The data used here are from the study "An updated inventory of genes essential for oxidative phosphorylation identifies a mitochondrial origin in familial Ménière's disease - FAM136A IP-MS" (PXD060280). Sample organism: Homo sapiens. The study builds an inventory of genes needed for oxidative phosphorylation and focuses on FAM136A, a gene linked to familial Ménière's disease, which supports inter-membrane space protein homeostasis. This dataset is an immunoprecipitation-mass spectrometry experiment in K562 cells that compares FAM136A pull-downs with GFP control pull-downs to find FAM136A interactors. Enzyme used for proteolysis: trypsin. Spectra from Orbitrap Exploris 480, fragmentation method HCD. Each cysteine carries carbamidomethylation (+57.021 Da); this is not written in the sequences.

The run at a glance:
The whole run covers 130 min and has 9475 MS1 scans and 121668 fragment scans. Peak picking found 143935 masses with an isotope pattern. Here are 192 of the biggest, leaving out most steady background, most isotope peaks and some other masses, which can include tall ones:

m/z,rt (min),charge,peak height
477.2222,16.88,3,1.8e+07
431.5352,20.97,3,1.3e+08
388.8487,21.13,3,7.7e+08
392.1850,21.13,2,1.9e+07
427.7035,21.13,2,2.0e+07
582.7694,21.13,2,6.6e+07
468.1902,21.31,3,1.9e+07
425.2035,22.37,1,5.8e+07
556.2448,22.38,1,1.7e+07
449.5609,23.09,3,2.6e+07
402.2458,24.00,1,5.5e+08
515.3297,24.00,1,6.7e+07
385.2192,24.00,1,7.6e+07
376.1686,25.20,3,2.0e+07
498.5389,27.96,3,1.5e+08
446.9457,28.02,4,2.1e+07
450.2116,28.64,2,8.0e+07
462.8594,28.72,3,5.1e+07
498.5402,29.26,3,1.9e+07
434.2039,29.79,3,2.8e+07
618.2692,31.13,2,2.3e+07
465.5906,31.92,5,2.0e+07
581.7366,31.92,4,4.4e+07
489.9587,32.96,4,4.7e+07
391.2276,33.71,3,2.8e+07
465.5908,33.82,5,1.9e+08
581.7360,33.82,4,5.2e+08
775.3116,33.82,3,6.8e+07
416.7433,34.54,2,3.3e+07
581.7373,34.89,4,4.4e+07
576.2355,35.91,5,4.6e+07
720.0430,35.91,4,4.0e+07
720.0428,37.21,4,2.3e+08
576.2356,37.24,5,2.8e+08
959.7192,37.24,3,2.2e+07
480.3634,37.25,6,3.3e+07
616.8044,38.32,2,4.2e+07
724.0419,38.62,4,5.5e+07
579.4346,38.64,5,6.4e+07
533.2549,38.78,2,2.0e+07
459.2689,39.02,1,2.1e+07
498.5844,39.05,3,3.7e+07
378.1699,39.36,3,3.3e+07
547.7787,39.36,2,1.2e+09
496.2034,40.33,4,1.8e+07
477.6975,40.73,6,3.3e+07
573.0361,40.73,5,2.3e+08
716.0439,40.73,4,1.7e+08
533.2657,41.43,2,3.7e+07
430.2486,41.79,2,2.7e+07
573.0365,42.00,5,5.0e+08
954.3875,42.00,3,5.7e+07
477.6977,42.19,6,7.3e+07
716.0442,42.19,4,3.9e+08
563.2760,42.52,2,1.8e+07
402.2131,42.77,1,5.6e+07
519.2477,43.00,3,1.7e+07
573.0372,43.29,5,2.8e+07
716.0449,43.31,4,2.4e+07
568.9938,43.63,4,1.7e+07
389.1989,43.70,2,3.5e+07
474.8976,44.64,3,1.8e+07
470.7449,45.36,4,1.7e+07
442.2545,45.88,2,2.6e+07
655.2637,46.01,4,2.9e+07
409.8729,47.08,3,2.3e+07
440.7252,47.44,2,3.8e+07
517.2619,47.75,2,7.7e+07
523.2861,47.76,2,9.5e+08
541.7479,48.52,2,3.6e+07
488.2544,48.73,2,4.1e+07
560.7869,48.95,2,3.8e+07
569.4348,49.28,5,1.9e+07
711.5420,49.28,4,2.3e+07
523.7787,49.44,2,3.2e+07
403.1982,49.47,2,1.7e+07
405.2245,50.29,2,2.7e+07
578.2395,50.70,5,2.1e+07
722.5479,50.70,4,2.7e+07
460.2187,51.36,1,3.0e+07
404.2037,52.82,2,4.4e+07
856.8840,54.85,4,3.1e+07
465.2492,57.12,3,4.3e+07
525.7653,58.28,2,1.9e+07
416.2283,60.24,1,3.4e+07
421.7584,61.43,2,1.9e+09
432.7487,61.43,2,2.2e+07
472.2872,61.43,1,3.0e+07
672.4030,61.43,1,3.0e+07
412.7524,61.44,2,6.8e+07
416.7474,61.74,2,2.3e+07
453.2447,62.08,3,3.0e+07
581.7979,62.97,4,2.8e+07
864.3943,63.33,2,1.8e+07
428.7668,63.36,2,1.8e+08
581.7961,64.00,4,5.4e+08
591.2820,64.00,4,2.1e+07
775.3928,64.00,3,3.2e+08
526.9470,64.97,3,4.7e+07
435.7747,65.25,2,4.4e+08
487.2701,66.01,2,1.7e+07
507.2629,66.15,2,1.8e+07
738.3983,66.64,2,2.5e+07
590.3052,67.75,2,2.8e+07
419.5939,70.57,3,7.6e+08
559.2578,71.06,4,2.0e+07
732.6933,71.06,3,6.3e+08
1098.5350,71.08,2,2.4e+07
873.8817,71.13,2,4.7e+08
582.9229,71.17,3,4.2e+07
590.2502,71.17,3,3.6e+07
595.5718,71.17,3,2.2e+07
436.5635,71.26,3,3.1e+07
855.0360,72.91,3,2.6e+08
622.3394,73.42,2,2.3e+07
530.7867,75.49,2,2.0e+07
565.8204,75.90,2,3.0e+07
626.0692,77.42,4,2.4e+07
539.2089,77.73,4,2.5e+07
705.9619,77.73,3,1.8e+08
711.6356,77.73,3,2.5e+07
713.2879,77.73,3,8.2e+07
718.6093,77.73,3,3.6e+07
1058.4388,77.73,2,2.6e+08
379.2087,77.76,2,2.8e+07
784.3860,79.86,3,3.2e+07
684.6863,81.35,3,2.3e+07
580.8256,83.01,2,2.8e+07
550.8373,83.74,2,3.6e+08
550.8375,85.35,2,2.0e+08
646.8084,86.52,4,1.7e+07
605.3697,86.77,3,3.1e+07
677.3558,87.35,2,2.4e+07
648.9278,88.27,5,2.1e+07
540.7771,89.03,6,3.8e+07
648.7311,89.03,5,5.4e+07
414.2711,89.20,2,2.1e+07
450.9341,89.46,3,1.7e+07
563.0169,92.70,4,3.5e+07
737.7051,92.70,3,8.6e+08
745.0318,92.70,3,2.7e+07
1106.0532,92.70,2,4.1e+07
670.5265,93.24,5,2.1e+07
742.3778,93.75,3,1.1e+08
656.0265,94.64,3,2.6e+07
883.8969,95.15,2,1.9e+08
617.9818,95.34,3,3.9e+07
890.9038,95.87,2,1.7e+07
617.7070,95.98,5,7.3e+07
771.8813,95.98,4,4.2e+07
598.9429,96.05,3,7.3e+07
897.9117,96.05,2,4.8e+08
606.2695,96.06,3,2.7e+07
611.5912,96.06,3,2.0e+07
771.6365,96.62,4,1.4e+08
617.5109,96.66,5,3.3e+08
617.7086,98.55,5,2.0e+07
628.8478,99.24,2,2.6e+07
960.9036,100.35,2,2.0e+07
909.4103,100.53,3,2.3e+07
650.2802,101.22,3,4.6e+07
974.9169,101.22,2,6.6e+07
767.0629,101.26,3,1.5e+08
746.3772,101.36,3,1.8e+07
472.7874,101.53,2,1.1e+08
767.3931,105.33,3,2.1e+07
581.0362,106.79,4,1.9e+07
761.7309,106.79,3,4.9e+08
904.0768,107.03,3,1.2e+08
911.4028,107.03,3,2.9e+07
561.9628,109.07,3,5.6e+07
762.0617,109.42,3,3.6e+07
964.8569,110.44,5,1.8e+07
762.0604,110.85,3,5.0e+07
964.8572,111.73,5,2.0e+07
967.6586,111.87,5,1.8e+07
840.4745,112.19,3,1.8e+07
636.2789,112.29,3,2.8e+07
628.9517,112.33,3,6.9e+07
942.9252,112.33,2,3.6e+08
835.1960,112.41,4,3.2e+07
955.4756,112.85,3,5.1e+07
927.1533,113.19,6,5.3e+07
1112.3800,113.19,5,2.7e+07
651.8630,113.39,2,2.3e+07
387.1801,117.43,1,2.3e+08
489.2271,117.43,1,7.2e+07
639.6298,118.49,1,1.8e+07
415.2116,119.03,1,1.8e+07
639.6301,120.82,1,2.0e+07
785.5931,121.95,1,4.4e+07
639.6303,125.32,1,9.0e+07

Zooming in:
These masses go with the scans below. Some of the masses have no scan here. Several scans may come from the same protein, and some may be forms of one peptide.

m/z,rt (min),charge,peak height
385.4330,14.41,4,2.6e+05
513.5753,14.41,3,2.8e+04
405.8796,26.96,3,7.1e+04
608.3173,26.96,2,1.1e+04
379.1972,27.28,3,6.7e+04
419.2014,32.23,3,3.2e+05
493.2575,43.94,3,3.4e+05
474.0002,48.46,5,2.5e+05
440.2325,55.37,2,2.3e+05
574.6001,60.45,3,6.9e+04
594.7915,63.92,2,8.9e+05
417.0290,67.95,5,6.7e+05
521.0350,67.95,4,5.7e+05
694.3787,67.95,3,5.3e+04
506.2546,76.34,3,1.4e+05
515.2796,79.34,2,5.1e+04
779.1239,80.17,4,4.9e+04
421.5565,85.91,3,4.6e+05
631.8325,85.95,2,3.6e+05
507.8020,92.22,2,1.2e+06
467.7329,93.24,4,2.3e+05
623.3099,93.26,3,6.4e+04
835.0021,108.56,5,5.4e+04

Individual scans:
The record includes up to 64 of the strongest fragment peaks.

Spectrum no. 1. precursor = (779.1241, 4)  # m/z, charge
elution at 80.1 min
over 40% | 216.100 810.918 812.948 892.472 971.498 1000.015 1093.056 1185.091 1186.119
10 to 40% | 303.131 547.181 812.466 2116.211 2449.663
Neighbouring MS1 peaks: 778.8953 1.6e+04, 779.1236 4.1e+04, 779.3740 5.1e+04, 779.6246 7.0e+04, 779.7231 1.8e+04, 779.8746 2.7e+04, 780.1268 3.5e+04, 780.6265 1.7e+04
Peak annotations:
  216.10 b2
  303.13 b3
  812.47 y14²⁺
  892.47 y15²⁺
  971.50 y17²⁺
  1000.02 y18²⁺
  1093.06 y19²⁺
  1185.09 y21²⁺
Best match: SQSCGPQPSWGASCPELRPHVEPRPLPS
Match confidence: 90%
Could also be: none

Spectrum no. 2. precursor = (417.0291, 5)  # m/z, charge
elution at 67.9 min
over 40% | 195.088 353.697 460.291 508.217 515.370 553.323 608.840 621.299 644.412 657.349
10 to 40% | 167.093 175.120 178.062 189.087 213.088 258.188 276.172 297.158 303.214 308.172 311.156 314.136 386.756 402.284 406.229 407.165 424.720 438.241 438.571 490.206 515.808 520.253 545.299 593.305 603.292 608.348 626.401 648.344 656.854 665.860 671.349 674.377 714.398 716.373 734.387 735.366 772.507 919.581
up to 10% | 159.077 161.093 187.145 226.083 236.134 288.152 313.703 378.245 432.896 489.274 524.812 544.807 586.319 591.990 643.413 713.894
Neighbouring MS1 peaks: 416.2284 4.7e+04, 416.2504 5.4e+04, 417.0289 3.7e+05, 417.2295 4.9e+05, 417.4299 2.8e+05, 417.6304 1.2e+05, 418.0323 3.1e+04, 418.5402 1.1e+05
Peak annotations:
  167.09 internal-GH-CO
  195.09 internal-GH
  213.09 internal-PD
  258.19 y4²⁺
  276.17 internal-FK
  303.21 y2
  308.17 b3
  311.16 b6²⁺
  313.70 y5-H2O²⁺
  314.14 internal-PDT
  378.25 y6-NH3²⁺
  386.76 y6²⁺
  402.28 y3
  407.17 internal-GHPD
  424.72 b8²⁺
  460.29 y7²⁺
  515.37 y4
  515.81 y8-H2O²⁺
  520.25 b5
  524.81 y8²⁺
  544.81 y9-NH3²⁺
  553.32 y9²⁺
  591.99 y15³⁺
  593.31 a6
  603.29 b6-H2O
  608.35 y10-H2O²⁺
  608.84 y10-NH3²⁺
  621.30 b6
  626.40 y5-H2O
  644.41 y5
  665.86 y11-NH3²⁺
  674.38 y11²⁺
  716.37 b7-H2O
  734.39 b7
  772.51 y6
  919.58 y7
Best match: LGHPDTLNQGEFKELVRK
Match confidence: 99%
Could also be: none

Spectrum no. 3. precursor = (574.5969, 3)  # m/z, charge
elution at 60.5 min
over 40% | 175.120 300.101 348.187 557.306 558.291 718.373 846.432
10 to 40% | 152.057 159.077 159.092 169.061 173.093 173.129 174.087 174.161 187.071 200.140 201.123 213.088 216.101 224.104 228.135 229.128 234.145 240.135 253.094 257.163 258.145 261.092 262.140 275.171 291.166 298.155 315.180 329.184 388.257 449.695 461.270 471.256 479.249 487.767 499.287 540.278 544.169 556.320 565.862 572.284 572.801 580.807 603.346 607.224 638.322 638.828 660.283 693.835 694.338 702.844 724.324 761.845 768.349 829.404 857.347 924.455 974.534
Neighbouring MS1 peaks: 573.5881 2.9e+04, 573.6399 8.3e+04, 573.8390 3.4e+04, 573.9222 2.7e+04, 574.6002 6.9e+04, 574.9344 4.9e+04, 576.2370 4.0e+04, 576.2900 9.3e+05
Peak annotations:
  159.08 a2
  159.09 immonium W
  169.06 b2-H2O
  187.07 b2
  257.16 y2-H2O
  258.15 y2-NH3
  261.09 internal-ME
  275.17 y2
  300.10 b3-H2O
  315.18 internal-WK
  329.18 internal-SQL
  388.26 y3
  479.25 y8-NH3²⁺
  487.77 y8²⁺
  499.29 y4-NH3
  544.17 b5-H2O
  580.81 y9²⁺
  603.35 y5
  638.32 y10²⁺
  638.83 y10²⁺ isotope
  693.84 y11-H2O²⁺
  694.34 y11-H2O²⁺ isotope
  702.84 y11²⁺
  718.37 y6
  829.40 y7-NH3
  846.43 y7
  974.53 y8
Best match: EGMEDWKQDSQLQK
Match confidence: 99%
Could also be: none

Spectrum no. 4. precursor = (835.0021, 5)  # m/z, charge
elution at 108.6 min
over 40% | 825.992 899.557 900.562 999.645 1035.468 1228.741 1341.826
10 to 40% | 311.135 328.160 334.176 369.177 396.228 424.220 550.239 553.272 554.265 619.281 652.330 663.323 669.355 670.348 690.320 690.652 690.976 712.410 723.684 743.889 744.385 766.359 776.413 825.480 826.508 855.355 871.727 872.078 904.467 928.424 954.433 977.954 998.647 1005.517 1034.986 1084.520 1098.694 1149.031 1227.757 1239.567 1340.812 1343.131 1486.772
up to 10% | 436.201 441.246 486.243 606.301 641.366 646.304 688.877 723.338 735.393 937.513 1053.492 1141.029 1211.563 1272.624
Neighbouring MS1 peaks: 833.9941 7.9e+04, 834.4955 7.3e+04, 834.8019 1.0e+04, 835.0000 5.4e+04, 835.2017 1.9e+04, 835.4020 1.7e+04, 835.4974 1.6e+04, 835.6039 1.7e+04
Peak annotations:
  369.18 internal-PGVD
  436.20 y3
  486.24 y4-CH4SO
  550.24 y4
  619.28 b16³⁺
  646.30 y5-NH3
  663.32 y5
  690.32 b18³⁺
  690.65 b18³⁺ isotope
  712.41 y6-CH4SO
  723.34 b19³⁺
  743.89 y13²⁺
  744.39 y13²⁺ isotope
  766.36 b20³⁺
  776.41 y6
  871.73 b23³⁺
  904.47 y7
  928.42 b16²⁺
  977.95 b17²⁺
  1005.52 y8
  1034.99 b18²⁺
  1084.52 b19²⁺
  1149.03 b20²⁺
  1486.77 y13
Best match: NHEEEMKDLRNVSTGDVNVEMNAAPGVDLTQLLNNM[Oxidation]R isolated at M+1
Match confidence: 85%
Could also be: none

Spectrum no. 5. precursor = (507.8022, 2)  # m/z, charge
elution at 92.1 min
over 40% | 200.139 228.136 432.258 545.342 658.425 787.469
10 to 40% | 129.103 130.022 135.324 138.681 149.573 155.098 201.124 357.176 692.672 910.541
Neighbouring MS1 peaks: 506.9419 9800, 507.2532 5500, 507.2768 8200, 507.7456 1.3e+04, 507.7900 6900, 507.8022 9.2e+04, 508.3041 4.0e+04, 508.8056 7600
Peak annotations:
  200.14 a2
  201.12 internal-LS
  228.14 b2
  357.18 b3
  432.26 y4
  545.34 y5
  658.43 y6
  787.47 y7
Best match: NLELLSVAR
Match confidence: 85%
Could also be: none

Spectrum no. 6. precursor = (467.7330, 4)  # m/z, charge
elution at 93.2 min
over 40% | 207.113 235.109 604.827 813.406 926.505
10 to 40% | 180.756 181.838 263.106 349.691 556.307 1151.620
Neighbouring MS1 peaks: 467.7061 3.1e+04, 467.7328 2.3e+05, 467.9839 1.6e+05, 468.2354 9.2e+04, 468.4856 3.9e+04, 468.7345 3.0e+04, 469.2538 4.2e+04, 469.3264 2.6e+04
Peak annotations:
  207.11 a2
  235.11 b2
  263.11 internal-DF
  349.69 y5²⁺
  556.31 y9²⁺
  604.83 y10²⁺
  813.41 y6
Best match: AYDFYPGKIDVHWTR
Match confidence: 90%
Could also be: none

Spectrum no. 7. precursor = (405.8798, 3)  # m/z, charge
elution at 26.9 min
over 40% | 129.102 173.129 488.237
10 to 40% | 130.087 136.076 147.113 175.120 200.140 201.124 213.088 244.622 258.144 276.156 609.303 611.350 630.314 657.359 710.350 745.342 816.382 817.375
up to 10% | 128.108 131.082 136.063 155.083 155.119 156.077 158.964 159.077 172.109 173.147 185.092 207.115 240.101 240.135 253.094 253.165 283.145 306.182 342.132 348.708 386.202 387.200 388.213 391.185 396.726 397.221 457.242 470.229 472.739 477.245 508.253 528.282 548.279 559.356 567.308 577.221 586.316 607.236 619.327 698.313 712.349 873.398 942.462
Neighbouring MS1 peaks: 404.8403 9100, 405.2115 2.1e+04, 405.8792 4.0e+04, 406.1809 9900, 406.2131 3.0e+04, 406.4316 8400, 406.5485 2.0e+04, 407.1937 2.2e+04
Peak annotations:
  129.10 y1-H2O
  130.09 y1-NH3
  147.11 y1
  173.13 a2
  185.09 internal-PD-CO
  200.14 internal-AK
  201.12 b2
  213.09 internal-PD
  240.14 internal-AAP
  244.62 y4²⁺
  258.14 y2-H2O
  276.16 y2
  342.13 internal-PDE
  386.20 internal-AKAD
  391.19 y3
  470.23 y4-H2O
  472.74 y9²⁺
  488.24 y4
  508.25 y10²⁺
  586.32 b6
  630.31 y6
  657.36 b7
  745.34 y7
  816.38 y8
Best match: SLAKADAAPDEK
Match confidence: 99%
Could also be: none

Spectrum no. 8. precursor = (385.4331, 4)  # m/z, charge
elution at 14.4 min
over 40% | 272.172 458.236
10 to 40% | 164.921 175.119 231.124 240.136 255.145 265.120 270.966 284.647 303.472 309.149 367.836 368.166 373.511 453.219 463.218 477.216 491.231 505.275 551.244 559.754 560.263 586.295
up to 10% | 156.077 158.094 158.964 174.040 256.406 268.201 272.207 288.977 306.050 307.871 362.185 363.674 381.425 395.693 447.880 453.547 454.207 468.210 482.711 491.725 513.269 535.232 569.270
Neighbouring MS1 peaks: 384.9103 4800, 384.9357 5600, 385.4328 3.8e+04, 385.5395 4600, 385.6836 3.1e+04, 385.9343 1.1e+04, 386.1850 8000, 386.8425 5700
Peak annotations:
  158.09 y1-NH3
  175.12 y1
  255.15 y2-NH3
  265.12 a2
  272.17 y2
  284.65 y5-H2O²⁺
  362.19 y6²⁺
  373.51 y10³⁺
  454.21 y8-NH3²⁺
  458.24 y4
  468.21 b8-H2O²⁺
  477.22 b8²⁺
  482.71 y9-NH3²⁺
  491.23 y9²⁺
  551.24 y10-NH3²⁺
  559.75 y10²⁺
  569.27 y5-NH3
  586.30 y5
Best match: YEKHGNSHQGEPR
Match confidence: 99%
Could also be: none

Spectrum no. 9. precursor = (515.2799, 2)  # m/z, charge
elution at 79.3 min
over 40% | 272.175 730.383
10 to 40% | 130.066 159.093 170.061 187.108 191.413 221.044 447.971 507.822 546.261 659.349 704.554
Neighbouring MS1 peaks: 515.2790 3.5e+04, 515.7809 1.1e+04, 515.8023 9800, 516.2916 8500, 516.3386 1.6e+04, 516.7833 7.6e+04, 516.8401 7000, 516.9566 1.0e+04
Peak annotations:
  159.09 immonium W
  272.18 a2
  546.26 y5
  659.35 y6
  730.38 y7
Best match: WLAIDANAR
Match confidence: 90%
Could also be: none

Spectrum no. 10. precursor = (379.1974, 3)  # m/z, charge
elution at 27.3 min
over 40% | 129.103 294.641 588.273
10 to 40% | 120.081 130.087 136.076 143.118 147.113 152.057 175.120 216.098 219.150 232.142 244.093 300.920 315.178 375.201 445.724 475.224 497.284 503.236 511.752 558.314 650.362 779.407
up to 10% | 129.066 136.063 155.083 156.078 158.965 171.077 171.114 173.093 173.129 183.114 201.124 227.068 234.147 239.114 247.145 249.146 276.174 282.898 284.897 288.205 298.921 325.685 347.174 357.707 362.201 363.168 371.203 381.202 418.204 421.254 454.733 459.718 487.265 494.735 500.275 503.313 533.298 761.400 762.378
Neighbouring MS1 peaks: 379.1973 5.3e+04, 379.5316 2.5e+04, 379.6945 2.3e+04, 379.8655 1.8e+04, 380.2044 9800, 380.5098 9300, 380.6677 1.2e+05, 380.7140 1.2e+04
Peak annotations:
  120.08 immonium F
  129.10 y1-H2O
  130.09 y1-NH3
  147.11 y1
  325.69 y5²⁺
  375.20 y3
  381.20 b6²⁺
  445.72 y7-H2O²⁺
  454.73 y7²⁺
  503.24 y8-NH3²⁺
  511.75 y8²⁺
  650.36 y5
  761.40 y6-H2O
  762.38 y6-NH3
  779.41 y6
Best match: INEEFKNNK
Match confidence: 95%
Could also be: none

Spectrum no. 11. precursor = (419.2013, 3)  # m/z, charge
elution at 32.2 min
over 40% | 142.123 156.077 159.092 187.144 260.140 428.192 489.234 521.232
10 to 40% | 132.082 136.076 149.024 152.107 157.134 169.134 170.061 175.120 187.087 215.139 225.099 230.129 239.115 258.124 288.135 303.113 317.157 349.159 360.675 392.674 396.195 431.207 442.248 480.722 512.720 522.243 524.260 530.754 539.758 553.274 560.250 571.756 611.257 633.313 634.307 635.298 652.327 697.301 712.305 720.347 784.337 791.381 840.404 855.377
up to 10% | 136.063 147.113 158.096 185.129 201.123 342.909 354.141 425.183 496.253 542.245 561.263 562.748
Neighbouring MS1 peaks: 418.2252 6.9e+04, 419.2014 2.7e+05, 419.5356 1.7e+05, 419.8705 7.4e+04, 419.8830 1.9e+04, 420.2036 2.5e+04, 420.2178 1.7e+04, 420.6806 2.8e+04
Peak annotations:
  156.08 y1
  159.09 immonium W
  187.14 a2
  215.14 b2
  225.10 internal-SH
  230.13 internal-WA-CO
  239.12 y2-CH4SO
  258.12 internal-WA
  260.14 internal-TW-CO
  288.14 internal-TW
  303.11 y2
  317.16 y5-CH4SO²⁺
  349.16 y5²⁺
  354.14 internal-SHE
  360.68 y6-CH4SO²⁺
  392.67 y6²⁺
  396.20 y7-CH4SO²⁺
  428.19 y7²⁺
  431.21 y3
  489.23 y8-CH4SO²⁺
  496.25 y4-CH4SO
  512.72 y8-NH3²⁺
  521.23 y8²⁺
  539.76 y9-CH4SO²⁺
  542.25 y4-H2O
  560.25 y4
  562.75 y9-H2O²⁺
  571.76 y9²⁺
  633.31 y5-CH4SO
  720.35 y6-CH4SO
  784.34 y6
  791.38 y7-CH4SO
  855.38 y7
Best match: LTWASHEKM[Oxidation]H
Match confidence: 99%
Could also be: none

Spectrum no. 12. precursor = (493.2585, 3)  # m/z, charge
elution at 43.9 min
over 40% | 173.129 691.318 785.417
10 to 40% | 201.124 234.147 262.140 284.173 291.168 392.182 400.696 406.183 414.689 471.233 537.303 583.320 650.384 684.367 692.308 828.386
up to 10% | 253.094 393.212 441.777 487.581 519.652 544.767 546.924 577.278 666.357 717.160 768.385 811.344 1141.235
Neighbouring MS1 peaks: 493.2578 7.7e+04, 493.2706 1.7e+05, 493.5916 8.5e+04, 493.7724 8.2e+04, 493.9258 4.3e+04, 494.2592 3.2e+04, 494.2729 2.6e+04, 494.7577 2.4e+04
Peak annotations:
  234.15 y2
  291.17 y3
  406.18 b6-NH3²⁺
  414.69 b6²⁺
  471.23 b7²⁺
  487.58 precursor-NH3³⁺
  537.30 y5
  544.77 b8²⁺
  577.28 b4
  650.38 y6
  691.32 b5
  811.34 b6-NH3
  828.39 b6
Best match: RQYENHIFVGSK
Match confidence: 99%
Could also be: none

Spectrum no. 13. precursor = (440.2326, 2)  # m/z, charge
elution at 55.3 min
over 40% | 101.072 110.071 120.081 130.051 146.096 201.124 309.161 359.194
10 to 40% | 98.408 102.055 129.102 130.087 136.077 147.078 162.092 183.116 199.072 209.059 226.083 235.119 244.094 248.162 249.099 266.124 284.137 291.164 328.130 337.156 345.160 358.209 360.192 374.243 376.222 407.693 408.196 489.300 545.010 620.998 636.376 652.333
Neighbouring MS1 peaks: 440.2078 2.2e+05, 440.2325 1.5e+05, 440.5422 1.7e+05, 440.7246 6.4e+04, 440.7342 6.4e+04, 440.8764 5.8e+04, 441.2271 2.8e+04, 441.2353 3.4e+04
Peak annotations:
  101.07 immonium Q
  102.06 a1
  120.08 immonium F
  129.10 y1-H2O
  130.09 y1-NH3
  226.08 b2-H2O
  244.09 b2
  248.16 y2
  358.21 y3-H2O
  359.19 y3-NH3
  376.22 y3
  636.38 y5
Best match: ENFLQTK
Match confidence: 95%
Could also be: none

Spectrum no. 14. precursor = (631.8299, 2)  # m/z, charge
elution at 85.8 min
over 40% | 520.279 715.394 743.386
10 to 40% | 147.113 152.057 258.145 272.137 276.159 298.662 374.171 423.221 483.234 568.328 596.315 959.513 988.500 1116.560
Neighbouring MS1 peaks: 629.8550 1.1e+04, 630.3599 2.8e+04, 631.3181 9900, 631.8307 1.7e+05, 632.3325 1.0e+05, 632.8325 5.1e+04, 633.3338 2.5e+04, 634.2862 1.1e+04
Peak annotations:
  147.11 y1
  258.15 y2-H2O
  272.14 b2
  276.16 y2
  298.66 b5²⁺
  374.17 internal-PFE
  423.22 y3
  483.23 b4
  520.28 y4
  596.32 b5
  715.39 a6
  743.39 b6
  1116.56 b9
Best match: RDPNLFPFEK
Match confidence: 99%
Could also be: none

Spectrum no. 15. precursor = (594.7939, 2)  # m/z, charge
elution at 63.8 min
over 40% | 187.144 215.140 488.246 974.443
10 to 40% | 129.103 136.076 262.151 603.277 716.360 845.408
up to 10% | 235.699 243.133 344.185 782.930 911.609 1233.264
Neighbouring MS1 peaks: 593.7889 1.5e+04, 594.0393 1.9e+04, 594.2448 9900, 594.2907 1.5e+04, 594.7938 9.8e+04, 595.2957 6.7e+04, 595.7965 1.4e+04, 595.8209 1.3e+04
Peak annotations:
  187.14 a2
  215.14 b2
  243.13 internal-LE
  262.15 y2
  344.19 b3
  488.25 y4
  603.28 y5
  716.36 y6
  845.41 y7
  974.44 y8
Best match: TLEELDPESR
Match confidence: 99%
Could also be: none

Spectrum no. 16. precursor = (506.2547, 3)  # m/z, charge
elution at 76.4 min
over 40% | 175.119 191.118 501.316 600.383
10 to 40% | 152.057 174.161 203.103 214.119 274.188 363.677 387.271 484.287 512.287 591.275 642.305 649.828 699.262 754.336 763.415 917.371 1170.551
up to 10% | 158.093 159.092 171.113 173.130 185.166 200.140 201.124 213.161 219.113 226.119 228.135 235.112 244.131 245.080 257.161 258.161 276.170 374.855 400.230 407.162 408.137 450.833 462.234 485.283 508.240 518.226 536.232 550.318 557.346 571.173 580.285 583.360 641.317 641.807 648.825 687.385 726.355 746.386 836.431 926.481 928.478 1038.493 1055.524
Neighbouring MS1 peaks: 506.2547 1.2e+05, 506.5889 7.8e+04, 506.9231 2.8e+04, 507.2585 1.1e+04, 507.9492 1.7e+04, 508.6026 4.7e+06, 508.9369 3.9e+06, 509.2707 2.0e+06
Peak annotations:
  158.09 y1-NH3
  175.12 y1
  185.17 internal-LV-CO
  191.12 a2
  200.14 internal-NL-CO
  213.16 internal-LV
  214.12 internal-VN
  219.11 b2
  228.14 internal-NL
  244.13 internal-KD
  257.16 y2-NH3
  274.19 y2
  276.17 internal-FK
  387.27 y3
  462.23 b4
  484.29 y4-NH3
  501.32 y4
  571.17 internal-DEYM[Dioxidation]
  583.36 y5-NH3
  591.28 b5
  600.38 y5
  641.32 y10-NH3²⁺
  649.83 y10²⁺
  746.39 y6-NH3
  754.34 b6
  763.42 y6
  917.37 b7
  926.48 y7
  1038.49 y8-NH3
  1055.52 y8
  1170.55 y9
Best match: AFKDEYM[Dioxidation]VNLVR
Match confidence: 90%
Could also be: none

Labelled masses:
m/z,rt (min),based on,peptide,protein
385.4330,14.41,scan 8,YEKHGNSHQGEPR,KRT10 (or a close relative)
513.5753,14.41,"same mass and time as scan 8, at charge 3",YEKHGNSHQGEPR,KRT10 (or a close relative)
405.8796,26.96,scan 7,SLAKADAAPDEK,PIGR
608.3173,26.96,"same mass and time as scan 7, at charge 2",SLAKADAAPDEK,PIGR
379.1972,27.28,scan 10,INEEFKNNK,LYRM7
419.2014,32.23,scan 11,LTWASHEKM[Oxidation]H,S100A9
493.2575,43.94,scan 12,RQYENHIFVGSK,MRPS30
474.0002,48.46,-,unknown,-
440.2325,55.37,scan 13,ENFLQTK,MRPL1
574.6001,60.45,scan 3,EGMEDWKQDSQLQK,AZGP1
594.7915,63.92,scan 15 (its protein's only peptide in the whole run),TLEELDPESR,MRPL54 (rests on one peptide)
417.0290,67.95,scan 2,LGHPDTLNQGEFKELVRK,S100A9
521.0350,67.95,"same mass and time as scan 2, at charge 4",LGHPDTLNQGEFKELVRK,S100A9
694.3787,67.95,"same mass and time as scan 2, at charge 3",LGHPDTLNQGEFKELVRK,S100A9
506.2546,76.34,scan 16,AFKDEYM[Dioxidation]VNLVR,MRPL39
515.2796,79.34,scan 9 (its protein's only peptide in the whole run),WLAIDANAR,KPNB1 (rests on one peptide)
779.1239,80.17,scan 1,SQSCGPQPSWGASCPELRPHVEPRPLPS,KPRP (or a close relative)
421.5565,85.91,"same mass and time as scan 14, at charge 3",RDPNLFPFEK,MRPL40
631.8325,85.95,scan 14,RDPNLFPFEK,MRPL40
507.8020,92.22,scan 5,NLELLSVAR,MRPL18
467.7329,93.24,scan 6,AYDFYPGKIDVHWTR,AZGP1
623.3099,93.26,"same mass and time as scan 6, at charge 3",AYDFYPGKIDVHWTR,AZGP1
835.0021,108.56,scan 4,NHEEEMKDLRNVSTGDVNVEMNAAPGVDLTQLLNNM[Oxidation]R isolated at M+1,KRT10 (or a close relative)

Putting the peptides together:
- Scans 2 and 11: 2 peptides of Protein S100-A9 (S100A9, P06702). These scans cover residues 26-43 and 86-95 of its 114 residues.
- Scans 3 and 6: 2 peptides of Zinc-alpha-2-glycoprotein (AZGP1, P25311). These scans cover residues 78-91 and 227-241 of its 298 residues.
- Scans 4 and 8: 2 peptides of Keratin, type I cytoskeletal 10 (KRT10, P13645). These scans cover residues 182-194 and 286-322 of its 584 residues.